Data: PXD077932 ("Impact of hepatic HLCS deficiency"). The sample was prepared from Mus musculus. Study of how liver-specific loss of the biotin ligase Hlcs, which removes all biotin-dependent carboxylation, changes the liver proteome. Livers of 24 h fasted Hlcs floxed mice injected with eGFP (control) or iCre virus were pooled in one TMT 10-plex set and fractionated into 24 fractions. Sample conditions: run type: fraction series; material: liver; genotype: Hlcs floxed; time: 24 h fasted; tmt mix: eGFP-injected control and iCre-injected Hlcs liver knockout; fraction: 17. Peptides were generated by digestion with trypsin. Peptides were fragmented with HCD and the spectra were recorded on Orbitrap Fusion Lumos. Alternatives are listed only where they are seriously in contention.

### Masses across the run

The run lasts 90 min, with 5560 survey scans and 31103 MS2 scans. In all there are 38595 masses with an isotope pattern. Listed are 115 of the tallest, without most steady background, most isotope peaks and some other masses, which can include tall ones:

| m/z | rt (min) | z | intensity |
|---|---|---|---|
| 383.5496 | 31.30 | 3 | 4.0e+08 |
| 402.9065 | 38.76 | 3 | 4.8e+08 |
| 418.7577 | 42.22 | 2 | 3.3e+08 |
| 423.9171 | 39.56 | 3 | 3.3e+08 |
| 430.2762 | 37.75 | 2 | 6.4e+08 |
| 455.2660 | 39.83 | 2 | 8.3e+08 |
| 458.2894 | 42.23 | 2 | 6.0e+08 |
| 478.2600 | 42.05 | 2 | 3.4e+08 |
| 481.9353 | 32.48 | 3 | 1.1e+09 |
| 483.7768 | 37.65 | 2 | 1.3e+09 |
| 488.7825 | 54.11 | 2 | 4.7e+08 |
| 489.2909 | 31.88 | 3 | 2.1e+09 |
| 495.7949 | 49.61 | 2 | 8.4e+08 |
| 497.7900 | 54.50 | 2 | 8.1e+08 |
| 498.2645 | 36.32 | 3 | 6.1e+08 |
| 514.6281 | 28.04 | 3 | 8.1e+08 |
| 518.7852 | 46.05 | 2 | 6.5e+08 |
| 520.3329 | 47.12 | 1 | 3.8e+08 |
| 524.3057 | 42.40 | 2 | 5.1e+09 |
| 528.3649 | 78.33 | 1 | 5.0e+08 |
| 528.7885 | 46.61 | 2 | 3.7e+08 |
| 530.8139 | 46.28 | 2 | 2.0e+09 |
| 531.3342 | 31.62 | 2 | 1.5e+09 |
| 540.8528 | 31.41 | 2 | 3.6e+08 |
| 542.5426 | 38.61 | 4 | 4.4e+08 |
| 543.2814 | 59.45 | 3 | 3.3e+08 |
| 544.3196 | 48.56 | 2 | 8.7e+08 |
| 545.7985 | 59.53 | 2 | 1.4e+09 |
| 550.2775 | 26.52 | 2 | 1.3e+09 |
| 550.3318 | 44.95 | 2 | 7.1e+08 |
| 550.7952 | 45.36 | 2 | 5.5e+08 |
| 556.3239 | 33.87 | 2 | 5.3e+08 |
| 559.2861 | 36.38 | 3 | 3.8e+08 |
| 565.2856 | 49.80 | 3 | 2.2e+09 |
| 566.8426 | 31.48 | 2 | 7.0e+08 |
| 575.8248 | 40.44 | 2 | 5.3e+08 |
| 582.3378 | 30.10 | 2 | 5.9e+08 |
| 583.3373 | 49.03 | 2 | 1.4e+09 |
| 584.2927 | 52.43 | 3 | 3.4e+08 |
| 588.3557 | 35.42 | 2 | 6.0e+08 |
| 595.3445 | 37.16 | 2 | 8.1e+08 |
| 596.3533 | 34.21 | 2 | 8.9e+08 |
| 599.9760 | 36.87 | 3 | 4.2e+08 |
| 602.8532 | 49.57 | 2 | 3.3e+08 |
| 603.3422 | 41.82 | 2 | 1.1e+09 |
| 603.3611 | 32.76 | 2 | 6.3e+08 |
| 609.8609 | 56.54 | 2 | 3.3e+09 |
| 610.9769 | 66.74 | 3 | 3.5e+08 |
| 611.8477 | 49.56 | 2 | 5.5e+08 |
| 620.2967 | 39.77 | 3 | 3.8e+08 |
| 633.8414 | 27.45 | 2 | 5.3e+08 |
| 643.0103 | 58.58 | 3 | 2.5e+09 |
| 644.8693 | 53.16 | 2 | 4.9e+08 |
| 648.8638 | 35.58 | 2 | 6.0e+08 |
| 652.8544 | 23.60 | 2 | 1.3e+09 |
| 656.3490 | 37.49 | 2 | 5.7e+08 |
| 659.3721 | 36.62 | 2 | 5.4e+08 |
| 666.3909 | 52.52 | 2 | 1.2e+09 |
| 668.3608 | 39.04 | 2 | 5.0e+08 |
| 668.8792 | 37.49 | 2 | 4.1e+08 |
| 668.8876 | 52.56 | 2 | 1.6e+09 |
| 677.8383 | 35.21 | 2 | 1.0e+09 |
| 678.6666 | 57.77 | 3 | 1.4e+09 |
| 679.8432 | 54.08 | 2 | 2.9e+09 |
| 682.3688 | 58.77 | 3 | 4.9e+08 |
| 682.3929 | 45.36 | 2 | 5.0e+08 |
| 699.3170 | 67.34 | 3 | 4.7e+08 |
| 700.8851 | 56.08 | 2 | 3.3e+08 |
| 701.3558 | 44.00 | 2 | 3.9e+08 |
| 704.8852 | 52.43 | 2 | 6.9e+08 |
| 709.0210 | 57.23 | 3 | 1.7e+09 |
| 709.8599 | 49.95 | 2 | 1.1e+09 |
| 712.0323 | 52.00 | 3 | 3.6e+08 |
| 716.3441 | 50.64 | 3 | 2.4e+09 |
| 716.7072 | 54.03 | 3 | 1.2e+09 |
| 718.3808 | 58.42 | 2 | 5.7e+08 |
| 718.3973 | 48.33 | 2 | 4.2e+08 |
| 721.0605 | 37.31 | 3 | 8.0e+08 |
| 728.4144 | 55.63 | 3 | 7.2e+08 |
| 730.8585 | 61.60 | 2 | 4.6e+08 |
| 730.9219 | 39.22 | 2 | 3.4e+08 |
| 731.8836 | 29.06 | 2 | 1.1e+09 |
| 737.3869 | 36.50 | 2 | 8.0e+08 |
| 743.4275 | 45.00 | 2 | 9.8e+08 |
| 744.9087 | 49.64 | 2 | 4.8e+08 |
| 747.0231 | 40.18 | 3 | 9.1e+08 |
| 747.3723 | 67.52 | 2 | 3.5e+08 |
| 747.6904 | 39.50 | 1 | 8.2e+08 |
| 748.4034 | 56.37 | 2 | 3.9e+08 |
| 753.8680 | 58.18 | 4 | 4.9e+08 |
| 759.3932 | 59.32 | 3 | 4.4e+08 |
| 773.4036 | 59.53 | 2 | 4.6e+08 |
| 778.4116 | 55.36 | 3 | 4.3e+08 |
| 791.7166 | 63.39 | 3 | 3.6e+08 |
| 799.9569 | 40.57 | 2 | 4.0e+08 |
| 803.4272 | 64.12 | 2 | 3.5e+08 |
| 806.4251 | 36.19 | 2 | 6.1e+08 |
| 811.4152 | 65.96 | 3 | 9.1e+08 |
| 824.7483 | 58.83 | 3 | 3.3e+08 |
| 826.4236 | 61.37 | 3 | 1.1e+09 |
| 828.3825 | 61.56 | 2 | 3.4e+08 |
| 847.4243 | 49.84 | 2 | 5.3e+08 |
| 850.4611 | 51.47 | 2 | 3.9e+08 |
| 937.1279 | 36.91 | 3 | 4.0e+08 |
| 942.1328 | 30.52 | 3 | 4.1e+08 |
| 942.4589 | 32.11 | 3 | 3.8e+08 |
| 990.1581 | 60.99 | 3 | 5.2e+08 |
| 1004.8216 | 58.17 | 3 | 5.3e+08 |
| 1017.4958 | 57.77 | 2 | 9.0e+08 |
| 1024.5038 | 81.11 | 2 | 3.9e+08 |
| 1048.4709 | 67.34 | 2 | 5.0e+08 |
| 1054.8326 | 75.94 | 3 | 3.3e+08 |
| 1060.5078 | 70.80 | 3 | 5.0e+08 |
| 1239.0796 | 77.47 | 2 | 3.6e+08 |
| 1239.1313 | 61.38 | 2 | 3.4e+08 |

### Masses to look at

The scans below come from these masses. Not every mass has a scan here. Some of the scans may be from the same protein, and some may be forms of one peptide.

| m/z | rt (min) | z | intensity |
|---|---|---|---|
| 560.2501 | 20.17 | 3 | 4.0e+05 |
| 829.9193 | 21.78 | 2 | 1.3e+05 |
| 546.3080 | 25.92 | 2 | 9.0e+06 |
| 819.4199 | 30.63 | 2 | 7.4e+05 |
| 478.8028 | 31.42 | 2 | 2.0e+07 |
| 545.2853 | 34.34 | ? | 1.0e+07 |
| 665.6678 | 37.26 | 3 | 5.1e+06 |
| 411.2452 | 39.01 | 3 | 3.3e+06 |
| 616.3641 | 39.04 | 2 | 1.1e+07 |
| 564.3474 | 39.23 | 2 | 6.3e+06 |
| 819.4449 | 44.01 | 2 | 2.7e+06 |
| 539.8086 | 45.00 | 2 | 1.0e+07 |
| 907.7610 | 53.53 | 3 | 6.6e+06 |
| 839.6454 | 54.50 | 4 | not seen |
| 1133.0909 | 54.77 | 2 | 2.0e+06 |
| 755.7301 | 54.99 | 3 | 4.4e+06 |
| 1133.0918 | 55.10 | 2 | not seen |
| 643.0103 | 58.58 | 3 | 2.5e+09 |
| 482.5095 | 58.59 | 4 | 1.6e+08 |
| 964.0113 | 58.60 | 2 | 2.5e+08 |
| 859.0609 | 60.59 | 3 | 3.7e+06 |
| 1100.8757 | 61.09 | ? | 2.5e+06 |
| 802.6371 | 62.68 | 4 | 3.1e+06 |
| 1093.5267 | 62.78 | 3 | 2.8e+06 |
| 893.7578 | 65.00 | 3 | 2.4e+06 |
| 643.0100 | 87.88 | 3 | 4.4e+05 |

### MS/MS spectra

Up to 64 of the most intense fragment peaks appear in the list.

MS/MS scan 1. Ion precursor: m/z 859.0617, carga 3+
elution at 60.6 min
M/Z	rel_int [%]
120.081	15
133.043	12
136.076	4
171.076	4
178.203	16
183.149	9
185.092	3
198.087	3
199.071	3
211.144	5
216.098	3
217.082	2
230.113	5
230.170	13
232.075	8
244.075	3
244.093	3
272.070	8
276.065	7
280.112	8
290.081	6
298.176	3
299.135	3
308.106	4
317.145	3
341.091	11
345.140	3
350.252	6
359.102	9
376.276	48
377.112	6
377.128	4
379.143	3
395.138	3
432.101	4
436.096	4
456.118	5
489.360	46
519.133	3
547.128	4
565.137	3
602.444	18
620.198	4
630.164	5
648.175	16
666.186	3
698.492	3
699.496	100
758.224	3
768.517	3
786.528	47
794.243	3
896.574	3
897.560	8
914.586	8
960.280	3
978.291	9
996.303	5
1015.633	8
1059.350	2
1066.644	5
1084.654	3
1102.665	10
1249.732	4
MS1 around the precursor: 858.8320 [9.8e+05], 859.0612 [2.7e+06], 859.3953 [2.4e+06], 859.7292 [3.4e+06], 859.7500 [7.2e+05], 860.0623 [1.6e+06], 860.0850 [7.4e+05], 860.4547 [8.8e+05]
Putative peptide: EC(+57.02)C(+57.02)DTQDSVAC(+57.02)FSTQSPLLK(+229.16) - confident
From: Vitamin D-binding protein (Gc, P21614)
What each peak is:
imm(F)	120.081
imm(C(cam))	133.043
internal-PL-CO	183.149
internal-SP	185.092
internal-QS-H2O	198.087
internal-DT-H2O	199.071
internal-PL	211.144
internal-QS	216.098
internal-DT	217.082
internal-TQ	230.113
tag ion	230.170
internal-AC(+57.02)	232.075
internal-QD	244.093
b2-H2O	272.070
internal-C(+57.02)D	276.065
internal-C(+57.02)F-CO	280.112
b2	290.081
internal-SPL	298.176
internal-STQ-H2O	299.135
internal-C(+57.02)F	308.106
internal-STQ	317.145
internal-DTQ	345.140
y4 2+	350.252
internal-C(+57.02)DT-H2O	359.102
y1	376.276
internal-C(+57.02)DT	377.112
internal-C(+57.02)FS-H2O	377.128
internal-AC(+57.02)F	379.143
internal-C(+57.02)FS	395.138
b3-H2O	432.101
internal-C(+57.02)C(+57.02)D	436.096
y2	489.360
b4-H2O	547.128
b4	565.137
y3	602.444
b5-H2O	648.175
b5	666.186
y4	699.496
y5-H2O	768.517
y5	786.528
b6	794.243
y6-H2O	896.574
y6-NH3	897.560
y6	914.586
b8-H2O	978.291
b8	996.303
y7	1015.633
y8-H2O	1084.654
y8	1102.665
y9	1249.732

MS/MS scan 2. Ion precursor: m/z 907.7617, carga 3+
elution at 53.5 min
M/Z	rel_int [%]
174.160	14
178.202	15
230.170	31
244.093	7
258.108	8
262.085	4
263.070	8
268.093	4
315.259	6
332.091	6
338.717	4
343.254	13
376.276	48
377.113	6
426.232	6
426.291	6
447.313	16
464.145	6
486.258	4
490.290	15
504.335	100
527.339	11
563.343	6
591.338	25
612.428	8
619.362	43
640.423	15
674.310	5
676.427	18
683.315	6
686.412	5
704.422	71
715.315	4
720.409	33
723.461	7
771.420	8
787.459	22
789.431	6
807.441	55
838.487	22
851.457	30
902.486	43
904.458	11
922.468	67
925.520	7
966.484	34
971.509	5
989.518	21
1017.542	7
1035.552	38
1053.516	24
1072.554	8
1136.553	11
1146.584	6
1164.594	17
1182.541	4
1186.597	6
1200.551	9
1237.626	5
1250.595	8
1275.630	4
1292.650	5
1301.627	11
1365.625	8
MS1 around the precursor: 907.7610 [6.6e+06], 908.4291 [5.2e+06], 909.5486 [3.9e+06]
Putative peptide: (+229.16)-LMTIM(+31.99)DSM(+15.99)NDQELDSTDGAK(+229.16) - possible; else (+229.16)-LM(+31.99)TIMDSM(+15.99)NDQELDSTDGAK(+229.16) - possible
From: Signal recognition particle subunit SRP54 (Srp54, P14576)
What each peak is, assuming the first:
tag ion	230.170
internal-DQ	244.093
internal-QE	258.108
internal-M(+15.99)N	262.085
a1	315.259
b1	343.254
y1	376.276
internal-M(+15.99)ND	377.113
y2	447.313
internal-DSM(+15.99)N	464.145
y3	504.335
y4	619.362
y5	720.409
y6-H2O	789.431
y6	807.441
b5	851.457
y7-H2O	904.458
y7	922.468
b6	966.484
y8-H2O	1017.542
y8	1035.552
b7	1053.516
b8-CH4SO	1136.553
y9-H2O	1146.584
y9	1164.594
b8-H2O	1182.541
b8	1200.551
b9-CH4SO	1250.595
y10-NH3	1275.630
y10	1292.650
b10-CH4SO	1365.625

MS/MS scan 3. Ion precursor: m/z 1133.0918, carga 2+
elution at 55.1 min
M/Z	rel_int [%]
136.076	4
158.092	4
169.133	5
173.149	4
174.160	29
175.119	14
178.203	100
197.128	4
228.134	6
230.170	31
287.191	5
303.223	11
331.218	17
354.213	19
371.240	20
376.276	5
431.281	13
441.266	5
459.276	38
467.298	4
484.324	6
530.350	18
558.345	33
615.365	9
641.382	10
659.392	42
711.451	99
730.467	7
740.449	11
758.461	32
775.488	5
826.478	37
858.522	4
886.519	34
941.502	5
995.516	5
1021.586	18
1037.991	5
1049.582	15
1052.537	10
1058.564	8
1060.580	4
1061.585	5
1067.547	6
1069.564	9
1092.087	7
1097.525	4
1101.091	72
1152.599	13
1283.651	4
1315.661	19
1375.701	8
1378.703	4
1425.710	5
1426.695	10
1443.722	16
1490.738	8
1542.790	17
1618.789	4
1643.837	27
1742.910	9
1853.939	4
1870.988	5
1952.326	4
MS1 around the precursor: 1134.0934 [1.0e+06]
Putative peptide: (+229.16)-TQVTVQYM(+15.99)QDN(+0.98)GAVIPVR - confident
From: S-adenosylmethionine synthase isoform type-1 (Mat1a, Q91X83)
What each peak is:
imm(Y)	136.076
y1-NH3	158.092
internal-PV-CO	169.133
y1	175.119
internal-PV	197.128
internal-QV	228.134
tag ion	230.170
a1	303.223
b1	331.218
y3-NH3	354.213
y3	371.240
a2	431.281
b2-H2O	441.266
b2	459.276
y4-NH3	467.298
y4	484.324
a3	530.350
b3	558.345
b4-H2O	641.382
b4	659.392
y7	711.451
a5	730.467
b5-H2O	740.449
b5	758.461
y8	826.478
a6	858.522
b6	886.519
y9	941.502
a7	1021.586
b7	1049.582
y10-NH3	1052.537
y10	1069.564
parent-CH4SO 2+	1101.091
y11-CH4SO	1152.599
y12-CH4SO	1315.661
b10-CH4SO	1375.701
y13-CH4SO	1443.722
b11-CH4SO	1490.738
y14-CH4SO	1542.790
b13-CH4SO	1618.789
y15-CH4SO	1643.837
y16-CH4SO	1742.910

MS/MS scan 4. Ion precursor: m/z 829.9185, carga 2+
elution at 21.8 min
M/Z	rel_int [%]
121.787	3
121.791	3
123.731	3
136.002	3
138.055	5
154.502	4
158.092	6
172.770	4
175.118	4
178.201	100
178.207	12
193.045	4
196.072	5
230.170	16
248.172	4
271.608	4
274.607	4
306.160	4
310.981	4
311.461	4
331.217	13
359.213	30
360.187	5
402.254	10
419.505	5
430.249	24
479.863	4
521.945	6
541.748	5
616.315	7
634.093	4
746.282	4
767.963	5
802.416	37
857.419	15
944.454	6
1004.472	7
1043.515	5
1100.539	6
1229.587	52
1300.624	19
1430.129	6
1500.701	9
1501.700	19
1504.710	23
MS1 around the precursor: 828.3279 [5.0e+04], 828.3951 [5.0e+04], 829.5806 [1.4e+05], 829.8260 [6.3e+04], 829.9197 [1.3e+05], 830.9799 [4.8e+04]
Putative peptide: (+229.16)-EAPQSDSVGQQAGR - confident
From: RIKEN cDNA 2900026A02 gene (2900026A02Rik, A0A1B0GR85)
What each peak is:
y1-NH3	158.092
y1	175.118
tag ion	230.170
a1	331.217
b1	359.213
a2	402.254
b2	430.249
y6	616.315
y8	802.416
b6	857.419
b7	944.454
y10	1004.472
b8	1043.515
b9	1100.539
y12	1229.587
y13	1300.624

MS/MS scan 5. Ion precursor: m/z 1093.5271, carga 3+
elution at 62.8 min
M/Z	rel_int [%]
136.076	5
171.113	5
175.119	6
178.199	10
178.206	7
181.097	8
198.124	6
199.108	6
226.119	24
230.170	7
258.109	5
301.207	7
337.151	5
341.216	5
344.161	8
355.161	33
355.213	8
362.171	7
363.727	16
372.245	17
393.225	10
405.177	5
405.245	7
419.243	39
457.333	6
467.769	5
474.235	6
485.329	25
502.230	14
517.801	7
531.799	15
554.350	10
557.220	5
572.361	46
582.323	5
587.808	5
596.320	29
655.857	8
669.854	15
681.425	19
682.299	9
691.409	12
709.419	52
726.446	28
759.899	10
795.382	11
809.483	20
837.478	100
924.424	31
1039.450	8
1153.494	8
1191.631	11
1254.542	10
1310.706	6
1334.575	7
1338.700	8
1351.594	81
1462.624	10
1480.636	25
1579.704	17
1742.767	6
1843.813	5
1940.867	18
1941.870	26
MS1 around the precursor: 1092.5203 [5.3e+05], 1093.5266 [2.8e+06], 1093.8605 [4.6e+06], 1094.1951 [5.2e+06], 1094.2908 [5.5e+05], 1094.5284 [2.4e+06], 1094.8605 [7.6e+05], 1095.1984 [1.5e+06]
Putative peptide: (+229.16)-AALSHQPQEFPTYVEPTNDEIC(+57.02)EAFR - confident
From: Vitamin D-binding protein (Gc, P21614)
What each peak is:
imm(Y)	136.076
internal-PT-CO	171.113
y1	175.119
internal-PT-H2O	181.097
internal-QP-CO	198.124
internal-PT	199.108
internal-QP	226.119
tag ion	230.170
internal-QE	258.109
b1	301.207
internal-PQE-H2O	337.151
internal-PTY-H2O	344.161
internal-PQE	355.161
b5 2+	355.213
internal-PTY	362.171
b2	372.245
y3	393.225
internal-QEF	405.177
b6 2+	419.243
a3	457.333
b7 2+	467.769
b3	485.329
internal-PQEF	502.230
b8 2+	531.799
b4-H2O	554.350
internal-PTNDE	557.220
b4	572.361
b9-NH3 2+	587.808
b9 2+	596.320
b10 2+	669.854
a5	681.425
y5	682.299
b5-H2O	691.409
b5	709.419
b12-H2O 2+	759.899
y6	795.382
a6	809.483
b6	837.478
y7	924.424
y8	1039.450
y9	1153.494
b9	1191.631
y10	1254.542
a10	1310.706
y11-NH3	1334.575
b10	1338.700
y11	1351.594
y12-H2O	1462.624
y12	1480.636
y13	1579.704
y14	1742.767
y15	1843.813
y16	1940.867
y16 isotope	1941.870

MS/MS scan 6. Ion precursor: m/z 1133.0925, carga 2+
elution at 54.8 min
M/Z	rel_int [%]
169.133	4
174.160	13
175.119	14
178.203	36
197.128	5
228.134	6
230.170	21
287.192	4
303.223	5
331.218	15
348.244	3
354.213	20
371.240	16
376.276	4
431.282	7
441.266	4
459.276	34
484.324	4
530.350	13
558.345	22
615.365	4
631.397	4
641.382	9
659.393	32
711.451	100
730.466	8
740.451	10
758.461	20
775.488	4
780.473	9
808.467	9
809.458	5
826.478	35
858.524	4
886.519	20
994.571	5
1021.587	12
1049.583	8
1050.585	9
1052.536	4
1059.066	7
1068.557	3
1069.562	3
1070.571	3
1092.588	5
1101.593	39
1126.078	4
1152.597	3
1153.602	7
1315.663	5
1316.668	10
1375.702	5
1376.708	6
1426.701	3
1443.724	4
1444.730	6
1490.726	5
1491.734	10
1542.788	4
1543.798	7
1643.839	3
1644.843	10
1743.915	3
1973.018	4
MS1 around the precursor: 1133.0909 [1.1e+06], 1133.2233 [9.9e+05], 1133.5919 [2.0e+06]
Same precursor as scan 3 and at about the same time. Recurring here: scan 3's b6, b7, y1, y3, y4, y7, y8 and y10.
Putative peptide: (+229.16)-TQVTVQYM(+15.99)QDN(+0.98)GAVIPVR - confident
From: S-adenosylmethionine synthase isoform type-1 (Mat1a, Q91X83)
What each peak is:
internal-PV-CO	169.133
y1	175.119
internal-PV	197.128
internal-QV	228.134
tag ion	230.170
a1	303.223
b1	331.218
y3-NH3	354.213
y3	371.240
a2	431.282
b2-H2O	441.266
b2	459.276
y4	484.324
a3	530.350
b3	558.345
a4	631.397
b4-H2O	641.382
b4	659.393
y7	711.451
a5	730.466
b5-H2O	740.451
b5	758.461
y8-NH3	809.458
y8	826.478
a6	858.524
b6	886.519
a7	1021.587
b7	1049.583
b7 isotope	1050.585
y10-NH3	1052.536
y10	1069.562
y10 isotope	1070.571
y11-CH4SO	1152.597
y12-CH4SO	1315.663
b10-CH4SO	1375.702
b10-CH4SO isotope	1376.708
y13-CH4SO	1443.724
y13-CH4SO isotope	1444.730
b11-CH4SO	1490.726
y14-CH4SO	1542.788
y14-CH4SO isotope	1543.798
y15-CH4SO	1643.839

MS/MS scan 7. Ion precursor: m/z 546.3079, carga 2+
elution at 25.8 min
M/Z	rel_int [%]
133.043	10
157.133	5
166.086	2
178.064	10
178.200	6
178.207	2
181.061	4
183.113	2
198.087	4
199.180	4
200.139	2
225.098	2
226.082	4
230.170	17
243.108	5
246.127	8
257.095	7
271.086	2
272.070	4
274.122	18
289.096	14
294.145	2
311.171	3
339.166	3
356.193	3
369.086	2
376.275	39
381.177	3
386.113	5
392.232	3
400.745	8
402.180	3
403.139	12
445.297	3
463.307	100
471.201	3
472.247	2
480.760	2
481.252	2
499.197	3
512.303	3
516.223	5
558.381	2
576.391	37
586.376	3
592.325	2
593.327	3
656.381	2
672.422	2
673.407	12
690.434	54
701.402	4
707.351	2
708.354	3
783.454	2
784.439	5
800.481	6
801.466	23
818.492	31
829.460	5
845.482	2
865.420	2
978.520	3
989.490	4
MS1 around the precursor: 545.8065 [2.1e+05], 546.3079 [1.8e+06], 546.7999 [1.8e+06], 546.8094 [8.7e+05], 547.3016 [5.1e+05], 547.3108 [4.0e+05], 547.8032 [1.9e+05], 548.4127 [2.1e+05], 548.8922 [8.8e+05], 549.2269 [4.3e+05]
Putative peptide: IC(+57.02)QNLSK(+229.16) - confident
From: Vitamin D-binding protein (Gc, P21614)
What each peak is:
imm(C(cam))	133.043
tag ion	230.170
internal-QN	243.108
a2	246.127
b2	274.122
internal-C(+57.02)Q	289.096
internal-QNL	356.193
y1	376.275
y5-H2O 2+	400.745
b3	402.180
internal-C(+57.02)QN	403.139
y2-H2O	445.297
y2	463.307
y6-H2O 2+	480.760
y6-NH3 2+	481.252
b4-NH3	499.197
b4	516.223
y3-H2O	558.381
y3	576.391
y4-H2O	672.422
y4-NH3	673.407
y4	690.434
y5-H2O	800.481
y5-NH3	801.466
y5	818.492
y6	978.520

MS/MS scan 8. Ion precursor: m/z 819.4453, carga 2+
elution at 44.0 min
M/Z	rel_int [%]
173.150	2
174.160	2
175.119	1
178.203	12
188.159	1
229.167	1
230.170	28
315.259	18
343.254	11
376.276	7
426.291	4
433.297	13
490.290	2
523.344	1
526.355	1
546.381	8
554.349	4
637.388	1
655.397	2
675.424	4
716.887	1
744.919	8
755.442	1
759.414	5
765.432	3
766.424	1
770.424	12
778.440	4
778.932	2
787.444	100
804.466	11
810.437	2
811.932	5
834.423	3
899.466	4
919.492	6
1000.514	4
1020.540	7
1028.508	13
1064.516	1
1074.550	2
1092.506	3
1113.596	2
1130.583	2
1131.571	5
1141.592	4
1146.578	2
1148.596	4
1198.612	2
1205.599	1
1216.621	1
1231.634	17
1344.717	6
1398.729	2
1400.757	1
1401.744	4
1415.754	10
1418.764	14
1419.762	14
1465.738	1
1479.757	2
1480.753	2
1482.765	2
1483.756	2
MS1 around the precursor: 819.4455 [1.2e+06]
Putative peptide: (+229.16)-IM(+15.99)QTDEEIGK(+229.16) - confident
From: Dr1-associated corepressor (Drap1, Q9D6N5)
What each peak is:
tag ion	230.170
a1	315.259
b1	343.254
y1	376.276
b2-CH4SO	426.291
y2	433.297
b2	490.290
y3	546.381
b3-CH4SO	554.349
b4-CH4SO	655.397
y4	675.424
b5-CH4SO	770.424
y5-NH3	787.444
y5	804.466
parent-H2O 2+	810.437
b5	834.423
b6-CH4SO	899.466
y6	919.492
y7	1020.540
b7-CH4SO	1028.508
a7	1064.516
b7	1092.506
y8-H2O	1130.583
y8-NH3	1131.571
b8-CH4SO	1141.592
y8	1148.596
b9-CH4SO	1198.612
b8	1205.599
y9-CH4SO	1231.634

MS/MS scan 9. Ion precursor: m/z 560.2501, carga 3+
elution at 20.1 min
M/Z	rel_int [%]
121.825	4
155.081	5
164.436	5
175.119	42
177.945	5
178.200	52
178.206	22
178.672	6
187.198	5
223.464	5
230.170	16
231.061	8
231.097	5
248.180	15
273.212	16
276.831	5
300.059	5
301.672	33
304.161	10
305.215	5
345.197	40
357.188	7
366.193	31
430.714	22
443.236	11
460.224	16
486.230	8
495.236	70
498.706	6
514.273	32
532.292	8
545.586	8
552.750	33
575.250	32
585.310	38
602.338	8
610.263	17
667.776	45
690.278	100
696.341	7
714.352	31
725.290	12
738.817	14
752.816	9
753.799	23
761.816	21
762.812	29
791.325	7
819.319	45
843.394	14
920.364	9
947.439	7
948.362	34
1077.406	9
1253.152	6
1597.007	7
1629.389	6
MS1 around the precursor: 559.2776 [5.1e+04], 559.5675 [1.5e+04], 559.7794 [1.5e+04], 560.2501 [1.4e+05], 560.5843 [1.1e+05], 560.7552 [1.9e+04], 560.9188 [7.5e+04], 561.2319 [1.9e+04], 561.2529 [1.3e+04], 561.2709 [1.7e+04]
Putative peptide: (+229.16)-N(+0.98)DDDEEEAARER - confident
From: Caldesmon 1 (Cald1, E9QA15)
What each peak is:
y1	175.119
tag ion	230.170
internal-DD	231.061
y5 2+	301.672
y2	304.161
b1	345.197
y6-H2O 2+	357.188
y6 2+	366.193
y7 2+	430.714
y3-NH3	443.236
b2	460.224
y8-H2O 2+	486.230
y8 2+	495.236
y4-NH3	514.273
y9 2+	552.750
b3	575.250
y5-NH3	585.310
y5	602.338
y10 2+	610.263
y11 2+	667.776
b4	690.278
y6-NH3	714.352
b11 2+	752.816
a5	791.325
b5	819.319
y7-NH3	843.394
a6	920.364
b6	948.362
b7	1077.406

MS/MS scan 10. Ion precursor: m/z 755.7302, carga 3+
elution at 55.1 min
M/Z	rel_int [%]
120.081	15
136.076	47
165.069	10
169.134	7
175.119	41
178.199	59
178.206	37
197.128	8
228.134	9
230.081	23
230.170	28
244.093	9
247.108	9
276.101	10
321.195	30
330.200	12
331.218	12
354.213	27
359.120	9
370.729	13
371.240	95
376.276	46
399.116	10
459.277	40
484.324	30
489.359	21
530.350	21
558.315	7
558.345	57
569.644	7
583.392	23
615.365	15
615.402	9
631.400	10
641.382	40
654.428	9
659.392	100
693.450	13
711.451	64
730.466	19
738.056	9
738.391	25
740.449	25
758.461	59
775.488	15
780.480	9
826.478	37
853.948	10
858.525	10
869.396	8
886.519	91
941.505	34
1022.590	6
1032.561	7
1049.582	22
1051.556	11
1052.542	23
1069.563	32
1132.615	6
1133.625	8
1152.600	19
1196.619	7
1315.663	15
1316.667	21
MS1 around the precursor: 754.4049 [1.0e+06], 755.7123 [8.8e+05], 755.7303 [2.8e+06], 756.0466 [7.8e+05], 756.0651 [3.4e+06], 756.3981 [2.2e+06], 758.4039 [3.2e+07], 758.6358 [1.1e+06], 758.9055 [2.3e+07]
The same neutral mass as scan 3, at another charge and at about the same time. Shared peaks include that scan's b7, y1, y3, y4, y7, y8, y9 and y10.
Putative peptide: (+229.16)-TQVTVQYM(+15.99)QDN(+0.98)GAVIPVR - confident
From: S-adenosylmethionine synthase isoform type-1 (Mat1a, Q91X83)
What each peak is:
imm(Y)	136.076
internal-PV-CO	169.134
y1	175.119
internal-PV	197.128
internal-QV	228.134
tag ion	230.170
internal-QD	244.093
internal-M(+15.99)Q	276.101
b1	331.218
y3-NH3	354.213
internal-QDN(+0.98)	359.120
y3	371.240
b2	459.277
y4	484.324
a3	530.350
b3	558.345
y5	583.392
a4	631.400
b4-H2O	641.382
y6	654.428
b4	659.392
y7	711.451
a5	730.466
b5-H2O	740.449
b5	758.461
y8	826.478
a6	858.525
b6	886.519
y9	941.505
b7-NH3	1032.561
b7	1049.582
y10-H2O	1051.556
y10-NH3	1052.542
y10	1069.563
b8-CH4SO	1132.615
b8-CH4SO isotope	1133.625
y11-CH4SO	1152.600
b8	1196.619
y12-CH4SO	1315.663
y12-CH4SO isotope	1316.667

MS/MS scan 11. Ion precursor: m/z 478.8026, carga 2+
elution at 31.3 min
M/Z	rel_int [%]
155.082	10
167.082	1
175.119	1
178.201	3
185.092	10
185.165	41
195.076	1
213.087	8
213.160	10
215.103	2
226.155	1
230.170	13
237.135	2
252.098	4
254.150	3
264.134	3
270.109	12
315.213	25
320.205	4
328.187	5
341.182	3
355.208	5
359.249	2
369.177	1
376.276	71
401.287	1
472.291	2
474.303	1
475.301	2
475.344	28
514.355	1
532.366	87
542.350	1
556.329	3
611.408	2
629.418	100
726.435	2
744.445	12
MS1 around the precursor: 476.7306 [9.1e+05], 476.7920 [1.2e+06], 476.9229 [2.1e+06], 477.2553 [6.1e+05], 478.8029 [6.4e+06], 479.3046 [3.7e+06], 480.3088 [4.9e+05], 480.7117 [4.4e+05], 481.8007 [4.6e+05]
Putative peptide: LVDPGVK(+229.16) - confident
From: Signal recognition particle subunit SRP54 (Srp54, P14576) (or a close relative)
What each peak is:
internal-PG	155.082
internal-DP-CO	185.092
a2	185.165
internal-DP	213.087
b2	213.160
internal-VD	215.103
tag ion	230.170
internal-PGV	254.150
internal-DPG	270.109
y4 2+	315.213
b3	328.187
y1-NH3	359.249
internal-VDPG	369.177
y1	376.276
y2	475.344
y3-H2O	514.355
y3	532.366
y4-H2O	611.408
y4	629.418
y5-H2O	726.435
y5	744.445

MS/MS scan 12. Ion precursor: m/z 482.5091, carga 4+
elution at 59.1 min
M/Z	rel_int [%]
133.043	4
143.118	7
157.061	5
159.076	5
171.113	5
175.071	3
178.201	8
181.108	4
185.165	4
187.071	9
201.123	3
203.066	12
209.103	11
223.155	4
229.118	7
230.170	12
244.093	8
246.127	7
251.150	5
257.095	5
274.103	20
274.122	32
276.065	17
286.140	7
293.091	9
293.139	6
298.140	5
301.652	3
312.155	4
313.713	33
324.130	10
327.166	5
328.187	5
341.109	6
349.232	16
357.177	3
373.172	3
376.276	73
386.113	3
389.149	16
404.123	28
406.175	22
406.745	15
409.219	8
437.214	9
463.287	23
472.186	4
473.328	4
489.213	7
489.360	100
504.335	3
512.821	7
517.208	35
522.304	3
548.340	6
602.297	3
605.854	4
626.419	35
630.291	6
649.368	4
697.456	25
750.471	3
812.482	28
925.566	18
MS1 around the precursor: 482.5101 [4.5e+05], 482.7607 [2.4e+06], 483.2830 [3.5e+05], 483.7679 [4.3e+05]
Putative peptide: IC(+57.02)DQISDAVLDAHLK(+229.16) - confident
From: S-adenosylmethionine synthase isoform type-1 (Mat1a, Q91X83)
What each peak is:
imm(C(cam))	133.043
internal-AV-CO	143.118
internal-DA-CO	159.076
internal-AV	171.113
internal-SD-CO	175.071
internal-AH-CO	181.108
internal-DA	187.071
internal-IS	201.123
internal-SD	203.066
internal-AH	209.103
internal-HL-CO	223.155
internal-LD	229.118
tag ion	230.170
internal-DQ	244.093
a2	246.127
internal-HL	251.150
internal-SDA	274.103
b2	274.122
internal-C(+57.02)D	276.065
internal-DAV	286.140
y3 2+	313.713
internal-DAH	324.130
internal-VLD	328.187
y4 2+	349.232
internal-DQI	357.177
internal-SDAV	373.172
y1	376.276
b3	389.149
internal-C(+57.02)DQ	404.123
y5 2+	406.745
internal-LDAH	437.214
y6 2+	463.287
a4	489.213
y2	489.360
y7 2+	512.821
b4	517.208
y8 2+	548.340
a5	602.297
y9 2+	605.854
y3	626.419
b5	630.291
y10 2+	649.368
y4	697.456
y5	812.482
y6	925.566

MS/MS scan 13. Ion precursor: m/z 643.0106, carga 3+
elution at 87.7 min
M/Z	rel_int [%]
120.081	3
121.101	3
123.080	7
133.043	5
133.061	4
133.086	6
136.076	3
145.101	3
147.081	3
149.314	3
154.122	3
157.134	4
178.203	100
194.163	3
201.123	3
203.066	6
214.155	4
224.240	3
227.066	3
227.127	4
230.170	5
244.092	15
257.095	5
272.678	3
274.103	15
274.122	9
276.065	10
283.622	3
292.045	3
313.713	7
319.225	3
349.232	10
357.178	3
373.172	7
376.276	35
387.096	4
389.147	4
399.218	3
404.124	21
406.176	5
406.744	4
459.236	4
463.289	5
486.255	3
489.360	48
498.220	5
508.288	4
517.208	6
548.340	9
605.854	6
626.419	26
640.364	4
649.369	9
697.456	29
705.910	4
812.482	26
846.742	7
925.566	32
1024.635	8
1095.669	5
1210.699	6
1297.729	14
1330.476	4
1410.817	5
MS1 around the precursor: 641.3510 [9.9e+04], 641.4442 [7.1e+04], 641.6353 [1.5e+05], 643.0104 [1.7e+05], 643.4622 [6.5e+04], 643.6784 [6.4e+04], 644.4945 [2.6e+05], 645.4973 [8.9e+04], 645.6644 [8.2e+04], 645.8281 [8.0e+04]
Same neutral mass as scan 12, in a different charge state, but 29 min later. Recurring here: that scan's y4 2+, y5, y5 2+, y6, y6 2+, y8 2+, y9 2+ and y10 2+.
Putative peptide: IC(+57.02)DQISDAVLDAHLK(+229.16) - confident
From: S-adenosylmethionine synthase isoform type-1 (Mat1a, Q91X83)
What each peak is:
imm(C(cam))	133.043
internal-IS	201.123
internal-SD	203.066
tag ion	230.170
internal-DQ	244.092
internal-SDA	274.103
b2	274.122
internal-C(+57.02)D	276.065
y3 2+	313.713
y4 2+	349.232
internal-DQI	357.178
internal-SDAV	373.172
y1	376.276
b3	389.147
internal-C(+57.02)DQ	404.124
y5 2+	406.744
y6 2+	463.289
y2	489.360
b4	517.208
y8 2+	548.340
y9 2+	605.854
y3	626.419
y10-H2O 2+	640.364
y10 2+	649.369
y4	697.456
y11 2+	705.910
y5	812.482
y6	925.566
y7	1024.635
y8	1095.669
y9	1210.699
y10	1297.729
y11	1410.817

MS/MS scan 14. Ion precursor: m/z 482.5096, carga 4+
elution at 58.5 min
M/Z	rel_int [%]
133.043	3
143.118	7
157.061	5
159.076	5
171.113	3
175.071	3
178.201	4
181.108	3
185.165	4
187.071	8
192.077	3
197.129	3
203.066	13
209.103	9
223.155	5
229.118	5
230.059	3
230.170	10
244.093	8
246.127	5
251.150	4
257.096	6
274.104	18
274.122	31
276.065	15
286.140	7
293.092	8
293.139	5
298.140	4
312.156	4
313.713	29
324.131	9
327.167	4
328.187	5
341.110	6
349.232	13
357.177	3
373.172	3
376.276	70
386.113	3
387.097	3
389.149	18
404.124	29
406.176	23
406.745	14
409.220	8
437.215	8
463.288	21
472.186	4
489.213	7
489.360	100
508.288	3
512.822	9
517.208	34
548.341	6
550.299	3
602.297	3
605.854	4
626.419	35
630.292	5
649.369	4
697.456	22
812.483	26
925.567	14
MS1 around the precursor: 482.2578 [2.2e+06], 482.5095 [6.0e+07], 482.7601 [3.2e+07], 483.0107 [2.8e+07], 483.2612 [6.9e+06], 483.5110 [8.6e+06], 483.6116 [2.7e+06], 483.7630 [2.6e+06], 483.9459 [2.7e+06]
Same neutral mass as scan 13, in a different charge state, but 29 min earlier. The peaks in common include scan 13's y4 2+, y5, y5 2+, y6, y6 2+, y8 2+, y9 2+ and y10 2+.
Putative peptide: IC(+57.02)DQISDAVLDAHLK(+229.16) - confident
From: S-adenosylmethionine synthase isoform type-1 (Mat1a, Q91X83)
What each peak is:
imm(C(cam))	133.043
internal-AV-CO	143.118
internal-DA-CO	159.076
internal-AV	171.113
internal-SD-CO	175.071
internal-AH-CO	181.108
internal-DA	187.071
internal-SD	203.066
internal-AH	209.103
internal-HL-CO	223.155
internal-LD	229.118
tag ion	230.170
internal-DQ	244.093
a2	246.127
internal-HL	251.150
internal-SDA	274.104
b2	274.122
internal-C(+57.02)D	276.065
internal-DAV	286.140
y3 2+	313.713
internal-DAH	324.131
internal-VLD	328.187
y4 2+	349.232
internal-DQI	357.177
internal-SDAV	373.172
y1	376.276
b3	389.149
internal-C(+57.02)DQ	404.124
y5 2+	406.745
internal-LDAH	437.215
y6 2+	463.288
a4	489.213
y2	489.360
y7 2+	512.822
b4	517.208
y8 2+	548.341
a5	602.297
y9 2+	605.854
y3	626.419
b5	630.292
y10 2+	649.369
y4	697.456
y5	812.483
y6	925.567

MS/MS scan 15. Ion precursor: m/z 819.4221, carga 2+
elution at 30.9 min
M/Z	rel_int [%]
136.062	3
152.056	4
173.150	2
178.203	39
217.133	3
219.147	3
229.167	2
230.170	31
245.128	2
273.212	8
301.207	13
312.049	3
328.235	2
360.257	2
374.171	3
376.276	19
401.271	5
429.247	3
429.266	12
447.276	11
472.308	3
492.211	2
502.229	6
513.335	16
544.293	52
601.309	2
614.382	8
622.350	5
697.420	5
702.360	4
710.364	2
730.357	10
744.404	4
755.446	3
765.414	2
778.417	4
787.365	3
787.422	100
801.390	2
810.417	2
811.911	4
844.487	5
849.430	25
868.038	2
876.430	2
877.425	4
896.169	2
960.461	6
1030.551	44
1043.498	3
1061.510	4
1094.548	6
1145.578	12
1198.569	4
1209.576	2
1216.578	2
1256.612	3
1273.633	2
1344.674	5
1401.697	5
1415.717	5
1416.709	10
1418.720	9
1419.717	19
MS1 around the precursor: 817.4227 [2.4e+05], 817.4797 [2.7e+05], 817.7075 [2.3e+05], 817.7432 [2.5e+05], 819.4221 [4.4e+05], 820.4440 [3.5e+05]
Putative peptide: (+229.16)-AQN(+0.98)GEFM(+15.99)THK(+229.16) - confident
From: Caldesmon 1 (Cald1, E9QA15)
What each peak is:
tag ion	230.170
a1	273.212
b1	301.207
y1	376.276
a2	401.271
b2	429.266
y2	513.335
b3	544.293
b4	601.309
y3	614.382
y4-CH4SO	697.420
a5	702.360
b5	730.357
parent-CH4SO 2+	787.422
parent-H2O 2+	810.417
y5-CH4SO	844.487
a6	849.430
b6	877.425
b7-CH4SO	960.461
y7-CH4SO	1030.551
b8-CH4SO	1061.510
y7	1094.548
y8-CH4SO	1145.578
b9-CH4SO	1198.569
y8	1209.576
y9-CH4SO	1273.633

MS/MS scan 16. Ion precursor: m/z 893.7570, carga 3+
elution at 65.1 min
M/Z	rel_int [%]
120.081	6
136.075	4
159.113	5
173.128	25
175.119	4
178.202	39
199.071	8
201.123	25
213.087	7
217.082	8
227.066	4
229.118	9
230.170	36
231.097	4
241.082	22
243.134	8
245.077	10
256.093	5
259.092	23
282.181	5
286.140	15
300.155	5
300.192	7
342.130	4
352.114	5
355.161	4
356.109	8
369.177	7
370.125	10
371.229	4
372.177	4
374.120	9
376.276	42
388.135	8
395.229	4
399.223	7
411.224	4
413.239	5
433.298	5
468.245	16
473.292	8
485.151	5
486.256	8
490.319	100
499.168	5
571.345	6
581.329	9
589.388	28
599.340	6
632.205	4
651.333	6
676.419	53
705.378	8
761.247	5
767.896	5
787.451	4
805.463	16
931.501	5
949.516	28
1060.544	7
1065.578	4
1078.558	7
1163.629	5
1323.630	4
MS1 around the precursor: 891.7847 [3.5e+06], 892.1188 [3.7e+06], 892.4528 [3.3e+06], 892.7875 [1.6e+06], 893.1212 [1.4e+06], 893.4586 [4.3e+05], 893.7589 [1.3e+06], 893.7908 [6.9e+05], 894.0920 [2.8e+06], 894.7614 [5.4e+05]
Putative peptide: SIVEGIIEEEEEDEEGSESVNK(+229.16) - confident
From: Protein phosphatase methylesterase 1 (Ppme1, Q8BVQ5)
What each peak is:
a2	173.128
internal-SE-H2O	199.071
b2	201.123
internal-SE	217.082
internal-ED-H2O	227.066
internal-VE	229.118
tag ion	230.170
internal-EE-CO	231.097
internal-EE-H2O	241.082
internal-IE	243.134
internal-ED	245.077
internal-EE	259.092
b3-H2O	282.181
internal-VEG	286.140
internal-EGI	300.155
b3	300.192
internal-EED-H2O	356.109
internal-EEE-H2O	370.125
internal-IEE	372.177
internal-EED	374.120
y1	376.276
internal-EEE	388.135
internal-IVEG	399.223
b4-H2O	411.224
internal-EGII	413.239
b5-H2O	468.245
y2-NH3	473.292
b5	486.256
y2	490.319
a6	571.345
b6-H2O	581.329
y3	589.388
b6	599.340
y4	676.419
y5-H2O	787.451
y5	805.463
y7-H2O	931.501
y7	949.516
y8-H2O	1060.544
y8	1078.558

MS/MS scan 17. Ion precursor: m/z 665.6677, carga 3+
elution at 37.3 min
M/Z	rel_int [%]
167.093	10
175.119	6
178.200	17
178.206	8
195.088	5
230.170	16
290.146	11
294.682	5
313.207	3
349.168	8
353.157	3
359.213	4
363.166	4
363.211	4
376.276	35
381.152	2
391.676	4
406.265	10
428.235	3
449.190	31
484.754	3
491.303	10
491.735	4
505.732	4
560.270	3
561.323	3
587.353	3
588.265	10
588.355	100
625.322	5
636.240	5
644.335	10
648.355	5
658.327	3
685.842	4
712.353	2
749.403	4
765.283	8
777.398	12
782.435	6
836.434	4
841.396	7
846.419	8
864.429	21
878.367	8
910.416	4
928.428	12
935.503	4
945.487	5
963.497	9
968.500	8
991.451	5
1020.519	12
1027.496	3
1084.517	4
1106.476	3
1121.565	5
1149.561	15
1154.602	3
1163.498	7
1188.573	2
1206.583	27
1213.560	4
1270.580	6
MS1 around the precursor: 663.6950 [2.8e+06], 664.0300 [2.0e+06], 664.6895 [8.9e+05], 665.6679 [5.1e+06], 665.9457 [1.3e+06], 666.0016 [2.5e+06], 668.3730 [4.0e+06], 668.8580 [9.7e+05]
Putative peptide: (+229.16)-M(+15.99)FTSESVGEGHPDK(+229.16) - confident
From: S-adenosylmethionine synthase isoform type-1 (Mat1a, Q91X83)
What each peak is:
tag ion	230.170
y3 2+	294.682
y4 2+	363.211
y1	376.276
internal-GEGH	381.152
y7 2+	484.754
y2	491.303
b3-CH4SO	561.323
y3	588.355
b3	625.322
parent-CH4SO 3+	644.335
b4-CH4SO	648.355
y11 2+	685.842
b4	712.353
b5-CH4SO	777.398
y5	782.435
b5	841.396
b6-CH4SO	864.429
b6-H2O	910.416
b6	928.428
b7-CH4SO	963.497
y7	968.500
b8-CH4SO	1020.519
b7	1027.496
b8	1084.517
b9-CH4SO	1149.561
y9	1154.602
b10-CH4SO	1206.583
b9	1213.560
b10	1270.580

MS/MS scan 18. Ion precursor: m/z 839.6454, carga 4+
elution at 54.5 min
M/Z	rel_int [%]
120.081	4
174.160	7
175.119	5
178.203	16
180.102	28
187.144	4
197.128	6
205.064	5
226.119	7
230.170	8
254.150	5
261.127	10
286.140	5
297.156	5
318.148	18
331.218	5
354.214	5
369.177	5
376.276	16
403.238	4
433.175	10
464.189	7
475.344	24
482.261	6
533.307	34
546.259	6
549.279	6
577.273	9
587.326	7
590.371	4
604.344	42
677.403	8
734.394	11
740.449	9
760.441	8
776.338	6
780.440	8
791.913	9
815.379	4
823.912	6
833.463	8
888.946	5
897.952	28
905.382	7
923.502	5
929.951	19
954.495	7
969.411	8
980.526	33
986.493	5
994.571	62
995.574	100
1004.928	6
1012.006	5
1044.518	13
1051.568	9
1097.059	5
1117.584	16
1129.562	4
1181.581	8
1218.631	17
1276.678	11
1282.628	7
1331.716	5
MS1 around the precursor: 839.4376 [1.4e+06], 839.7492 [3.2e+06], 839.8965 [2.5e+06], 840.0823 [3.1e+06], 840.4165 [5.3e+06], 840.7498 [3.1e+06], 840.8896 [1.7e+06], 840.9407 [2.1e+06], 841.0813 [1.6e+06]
Putative peptide: (+229.16)-TPHGTSEEGHC(+57.02)EEEQAAPQAFVFGQNLR - probable
From: Ran-binding protein 3 (Ranbp3, Q9CT10)
What each peak is:
imm(F)	120.081
y1	175.119
tag ion	230.170
internal-APQ	297.156
b1	331.218
y8-NH3 2+	482.261
y5	587.326
b4-H2O	604.344
y6	734.394
b12 2+	776.338
y7	833.463
b14 2+	905.382
b15 2+	969.411
y8	980.526
b16 2+	1004.928
y9	1051.568
y11	1276.678

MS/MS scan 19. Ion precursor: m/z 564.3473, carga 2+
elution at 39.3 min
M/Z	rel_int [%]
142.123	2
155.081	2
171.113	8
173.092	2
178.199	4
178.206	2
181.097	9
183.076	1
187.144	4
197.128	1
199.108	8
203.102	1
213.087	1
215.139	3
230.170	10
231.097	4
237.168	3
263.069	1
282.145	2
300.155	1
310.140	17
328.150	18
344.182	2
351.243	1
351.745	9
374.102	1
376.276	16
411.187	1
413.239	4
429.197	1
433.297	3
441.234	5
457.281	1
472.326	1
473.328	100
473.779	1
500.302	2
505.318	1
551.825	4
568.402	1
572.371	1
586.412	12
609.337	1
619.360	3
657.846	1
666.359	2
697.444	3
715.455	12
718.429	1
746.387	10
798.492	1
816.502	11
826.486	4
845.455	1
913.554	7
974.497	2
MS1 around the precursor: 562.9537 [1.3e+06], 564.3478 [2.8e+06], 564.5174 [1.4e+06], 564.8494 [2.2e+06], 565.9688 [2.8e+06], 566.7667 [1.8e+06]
Putative peptide: ITPTELPK(+229.16) - confident
From: Intersectin-1 (Itsn1, Q9Z0R4)
What each peak is:
internal-TP-CO	171.113
internal-TP-H2O	181.097
a2	187.144
b2-H2O	197.128
internal-TP	199.108
internal-TE-CO	203.102
internal-TE-H2O	213.087
b2	215.139
tag ion	230.170
internal-TE	231.097
internal-TPT-H2O	282.145
internal-TPT	300.155
internal-PTE-H2O	310.140
internal-PTE	328.150
internal-TEL	344.182
y1	376.276
b4	413.239
internal-TPTE	429.197
internal-PTEL	441.234
y6 2+	457.281
y2	473.328
y3-H2O	568.402
y3	586.412
y4-H2O	697.444
y4	715.455
y5-H2O	798.492
y5	816.502
y6	913.554

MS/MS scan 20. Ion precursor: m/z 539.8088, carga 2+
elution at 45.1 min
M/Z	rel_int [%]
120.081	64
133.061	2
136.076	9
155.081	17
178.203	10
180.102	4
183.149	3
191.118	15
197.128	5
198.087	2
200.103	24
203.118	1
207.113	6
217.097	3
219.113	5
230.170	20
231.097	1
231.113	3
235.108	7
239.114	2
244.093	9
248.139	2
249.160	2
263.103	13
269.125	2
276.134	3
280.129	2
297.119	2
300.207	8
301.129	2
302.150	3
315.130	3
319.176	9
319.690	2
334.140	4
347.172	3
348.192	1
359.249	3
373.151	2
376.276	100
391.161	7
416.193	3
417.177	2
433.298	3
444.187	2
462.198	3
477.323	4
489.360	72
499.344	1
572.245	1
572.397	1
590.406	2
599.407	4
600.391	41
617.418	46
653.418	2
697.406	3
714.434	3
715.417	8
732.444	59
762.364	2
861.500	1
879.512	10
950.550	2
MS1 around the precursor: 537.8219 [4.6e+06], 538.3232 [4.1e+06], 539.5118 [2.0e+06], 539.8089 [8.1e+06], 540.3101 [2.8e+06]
Putative peptide: AGAFDQLK(+229.16) - confident
From: Signal recognition particle subunit SRP54 (Srp54, P14576)
What each peak is:
imm(F)	120.081
internal-AF-CO	191.118
b3	200.103
internal-AF	219.113
tag ion	230.170
internal-FD-CO	235.108
internal-DQ	244.093
internal-FD	263.103
internal-GAF	276.134
a4	319.176
internal-AFD	334.140
b4	347.172
y1-NH3	359.249
y1	376.276
internal-FDQ	391.161
b5-H2O	444.187
b5	462.198
y2	489.360
b6-H2O	572.245
y3-H2O	599.407
y3-NH3	600.391
y3	617.418
y4-H2O	714.434
y4-NH3	715.417
y4	732.444
y5-H2O	861.500
y5	879.512
y6	950.550

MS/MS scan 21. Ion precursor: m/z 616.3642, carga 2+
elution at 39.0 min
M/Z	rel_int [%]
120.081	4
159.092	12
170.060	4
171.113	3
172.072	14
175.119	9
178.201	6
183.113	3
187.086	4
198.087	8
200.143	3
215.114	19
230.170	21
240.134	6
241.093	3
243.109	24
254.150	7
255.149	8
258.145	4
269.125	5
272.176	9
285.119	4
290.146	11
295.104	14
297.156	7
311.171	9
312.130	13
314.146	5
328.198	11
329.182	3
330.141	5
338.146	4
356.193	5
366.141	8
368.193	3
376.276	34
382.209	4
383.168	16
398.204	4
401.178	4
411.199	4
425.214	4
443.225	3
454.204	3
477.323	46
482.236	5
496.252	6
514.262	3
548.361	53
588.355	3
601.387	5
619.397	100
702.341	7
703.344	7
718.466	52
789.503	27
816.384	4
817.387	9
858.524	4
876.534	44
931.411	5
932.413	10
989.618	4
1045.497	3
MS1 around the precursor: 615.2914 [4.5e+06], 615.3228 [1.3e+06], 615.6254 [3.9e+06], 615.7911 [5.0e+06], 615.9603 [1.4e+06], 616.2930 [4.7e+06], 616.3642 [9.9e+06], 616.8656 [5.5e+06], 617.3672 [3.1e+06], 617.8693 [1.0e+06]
Putative peptide: GGGALSAVAATK(+229.16) - confident
From: Signal recognition particle subunit SRP54 (Srp54, P14576)
What each peak is:
internal-AV	171.113
b3	172.072
a4	215.114
tag ion	230.170
internal-SAV-H2O	240.134
b4	243.109
internal-SAV	258.145
a5	328.198
internal-GALS	329.182
b5	356.193
y1	376.276
b6-H2O	425.214
b6	443.225
y2	477.323
b7-H2O	496.252
b7	514.262
y3	548.361
y4-H2O	601.387
y4	619.397
y5	718.466
y6	789.503
y7-H2O	858.524
y7	876.534
y8	989.618

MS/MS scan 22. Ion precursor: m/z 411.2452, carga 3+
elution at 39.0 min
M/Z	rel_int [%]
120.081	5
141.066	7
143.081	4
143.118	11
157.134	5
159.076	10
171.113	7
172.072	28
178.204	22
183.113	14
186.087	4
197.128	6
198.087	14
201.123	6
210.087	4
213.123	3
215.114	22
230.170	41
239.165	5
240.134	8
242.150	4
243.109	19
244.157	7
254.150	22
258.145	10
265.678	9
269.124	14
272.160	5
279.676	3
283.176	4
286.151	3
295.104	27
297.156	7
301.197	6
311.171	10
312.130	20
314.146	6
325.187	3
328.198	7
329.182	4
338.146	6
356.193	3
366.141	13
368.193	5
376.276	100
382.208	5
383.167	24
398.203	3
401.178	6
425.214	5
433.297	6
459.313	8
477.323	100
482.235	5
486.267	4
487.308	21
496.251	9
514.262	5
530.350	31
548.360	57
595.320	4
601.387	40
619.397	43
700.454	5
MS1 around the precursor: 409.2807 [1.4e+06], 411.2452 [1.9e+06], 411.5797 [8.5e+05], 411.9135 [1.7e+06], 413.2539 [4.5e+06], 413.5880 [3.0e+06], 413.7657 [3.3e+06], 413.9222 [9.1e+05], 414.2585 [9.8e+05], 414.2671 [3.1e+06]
Same neutral mass as scan 21, in a different charge state and at about the same time. The peaks in common include scan 21's b3, b4, b5, b7, y1, y2, y3 and y4.
Putative peptide: GGGALSAVAATK(+229.16) - confident
From: Signal recognition particle subunit SRP54 (Srp54, P14576)
What each peak is:
internal-SA-H2O	141.066
internal-AA	143.081
internal-AV-CO	143.118
internal-SA	159.076
internal-AV	171.113
b3	172.072
internal-LS-H2O	183.113
internal-GGA	186.087
internal-LS	201.123
a4	215.114
tag ion	230.170
y2 2+	239.165
internal-SAV-H2O	240.134
internal-GAL	242.150
b4	243.109
internal-ALS-H2O	254.150
internal-SAV	258.145
y3-H2O 2+	265.678
internal-ALS	272.160
y4-H2O 2+	301.197
a5	328.198
internal-GALS	329.182
b5	356.193
y1	376.276
b6-H2O	425.214
y2-H2O	459.313
y2	477.323
a7	486.267
b7-H2O	496.251
b7	514.262
y3-H2O	530.350
y3	548.360
b8-H2O	595.320
y4-H2O	601.387
y4	619.397
y5-H2O	700.454

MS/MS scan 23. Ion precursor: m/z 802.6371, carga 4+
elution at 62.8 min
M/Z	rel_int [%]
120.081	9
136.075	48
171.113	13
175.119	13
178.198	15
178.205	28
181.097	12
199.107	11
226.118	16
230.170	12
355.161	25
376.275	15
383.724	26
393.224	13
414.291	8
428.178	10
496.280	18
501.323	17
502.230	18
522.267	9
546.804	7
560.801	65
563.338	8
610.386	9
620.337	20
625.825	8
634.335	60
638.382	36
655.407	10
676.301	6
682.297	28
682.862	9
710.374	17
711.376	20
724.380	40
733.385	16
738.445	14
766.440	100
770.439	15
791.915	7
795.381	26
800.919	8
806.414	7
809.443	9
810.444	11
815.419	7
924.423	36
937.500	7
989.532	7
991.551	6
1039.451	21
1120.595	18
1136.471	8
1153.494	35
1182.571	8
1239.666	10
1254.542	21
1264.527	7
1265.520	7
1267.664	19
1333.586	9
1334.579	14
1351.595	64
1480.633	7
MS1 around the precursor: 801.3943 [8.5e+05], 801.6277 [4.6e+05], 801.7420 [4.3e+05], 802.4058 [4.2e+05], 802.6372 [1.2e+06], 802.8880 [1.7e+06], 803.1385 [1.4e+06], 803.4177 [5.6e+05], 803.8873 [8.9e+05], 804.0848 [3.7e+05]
Compared with scan 5, the neutral mass is about 71.04 Da lighter. Shared peaks include that scan's y5, y6, y7, y8, y9, y10, y11 and y12. Shifted by that mass, divided by the ion's charge: scan 5's b3 to 414.291 (b2 here), b4 to 501.323 (b3 here), b5 to 638.382 (b4 here), b6 to 766.440 (b5 here), b6 2+ to 383.724 (b5 2+ here).
Putative peptide: (+229.16)-ALSHQPQEFPTYVEPTNDEIC(+57.02)EAFR - confident
From: Vitamin D-binding protein (Gc, P21614)
What each peak is:
imm(F)	120.081
imm(Y)	136.075
internal-PT-CO	171.113
y1	175.119
internal-PT-H2O	181.097
internal-PT	199.107
internal-QP	226.118
tag ion	230.170
internal-PQE	355.161
b5 2+	383.724
y3	393.224
b2	414.291
internal-PTND	428.178
b7 2+	496.280
b3	501.323
internal-PQEF	502.230
y4	522.267
b8 2+	560.801
a4	610.386
b9-NH3 2+	625.825
b9 2+	634.335
b4	638.382
y11 2+	676.301
y5	682.297
b10 2+	682.862
b11-H2O 2+	724.380
b11 2+	733.385
a5	738.445
b5	766.440
y6	795.381
y7	924.423
b7	991.551
y8	1039.451
b8	1120.595
y9-NH3	1136.471
y9	1153.494
a9	1239.666
y10	1254.542
b9	1267.664
y11-H2O	1333.586
y11-NH3	1334.579
y11	1351.595
y12	1480.633

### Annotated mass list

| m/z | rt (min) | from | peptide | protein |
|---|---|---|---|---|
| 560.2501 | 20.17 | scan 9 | (+229.16)-N(+0.98)DDDEEEAARER | Cald1 |
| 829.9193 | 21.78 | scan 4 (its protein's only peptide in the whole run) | (+229.16)-EAPQSDSVGQQAGR | RIKEN cDNA 2900026A02 gene (A0A1B0GR85) (rests on one peptide) |
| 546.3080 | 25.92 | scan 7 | IC(+57.02)QNLSK(+229.16) | Gc |
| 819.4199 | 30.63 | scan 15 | (+229.16)-AQN(+0.98)GEFM(+15.99)THK(+229.16) | Cald1 |
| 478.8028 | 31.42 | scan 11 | LVDPGVK(+229.16) | Srp54 (or a close relative) |
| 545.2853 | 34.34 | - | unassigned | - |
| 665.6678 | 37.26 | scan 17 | (+229.16)-M(+15.99)FTSESVGEGHPDK(+229.16) | Mat1a |
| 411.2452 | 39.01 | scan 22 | GGGALSAVAATK(+229.16) | Srp54 |
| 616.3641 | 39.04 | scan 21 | GGGALSAVAATK(+229.16) | Srp54 |
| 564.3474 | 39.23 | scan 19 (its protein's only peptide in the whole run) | ITPTELPK(+229.16) | Itsn1 (rests on one peptide) |
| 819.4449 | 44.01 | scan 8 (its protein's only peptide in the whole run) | (+229.16)-IM(+15.99)QTDEEIGK(+229.16) | Drap1 (rests on one peptide) |
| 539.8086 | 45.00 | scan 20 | AGAFDQLK(+229.16) | Srp54 |
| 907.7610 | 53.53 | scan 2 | (+229.16)-LMTIM(+31.99)DSM(+15.99)NDQELDSTDGAK(+229.16) (site uncertain) | Srp54 |
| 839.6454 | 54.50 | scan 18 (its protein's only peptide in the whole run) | (+229.16)-TPHGTSEEGHC(+57.02)EEEQAAPQAFVFGQNLR | Ranbp3 (rests on one peptide) |
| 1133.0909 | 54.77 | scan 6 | (+229.16)-TQVTVQYM(+15.99)QDN(+0.98)GAVIPVR | Mat1a |
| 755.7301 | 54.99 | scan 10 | (+229.16)-TQVTVQYM(+15.99)QDN(+0.98)GAVIPVR | Mat1a |
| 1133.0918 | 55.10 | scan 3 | (+229.16)-TQVTVQYM(+15.99)QDN(+0.98)GAVIPVR | Mat1a |
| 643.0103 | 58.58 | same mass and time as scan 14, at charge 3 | IC(+57.02)DQISDAVLDAHLK(+229.16) | Mat1a |
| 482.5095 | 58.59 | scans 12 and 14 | IC(+57.02)DQISDAVLDAHLK(+229.16) | Mat1a |
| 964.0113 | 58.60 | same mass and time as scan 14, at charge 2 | IC(+57.02)DQISDAVLDAHLK(+229.16) | Mat1a |
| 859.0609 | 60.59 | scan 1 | EC(+57.02)C(+57.02)DTQDSVAC(+57.02)FSTQSPLLK(+229.16) | Gc |
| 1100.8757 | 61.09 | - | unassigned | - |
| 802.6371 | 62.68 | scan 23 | (+229.16)-ALSHQPQEFPTYVEPTNDEIC(+57.02)EAFR | Gc |
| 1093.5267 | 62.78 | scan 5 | (+229.16)-AALSHQPQEFPTYVEPTNDEIC(+57.02)EAFR | Gc |
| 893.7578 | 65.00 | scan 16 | SIVEGIIEEEEEDEEGSESVNK(+229.16) | Ppme1 |
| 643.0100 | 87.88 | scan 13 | IC(+57.02)DQISDAVLDAHLK(+229.16) | Mat1a |

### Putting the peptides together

- Scans 1, 5, 7 and 23: 4 peptides of Vitamin D-binding protein (Gc, P21614). These scans cover residues 124-149, 285-291 and 374-393 of its 476 residues.
- Scans 2, 11, 20, 21 and 22: 4 peptides of Signal recognition particle subunit SRP54 (Srp54, P14576). These scans cover residues 86-92, 142-149, 256-267 and 375-394 of its 504 residues. 1 of the peptides could also come from a close relative.
- Scans 3, 6, 10, 12, 13, 14 and 17: 3 peptides of S-adenosylmethionine synthase isoform type-1 (Mat1a, Q91X83). These scans cover residues 20-48 and 183-200 of its 396 residues.
- Scans 9 and 15: 2 peptides of Caldesmon 1 (Cald1, E9QA15). These scans cover residues 30-41 and 470-479 of its 768 residues.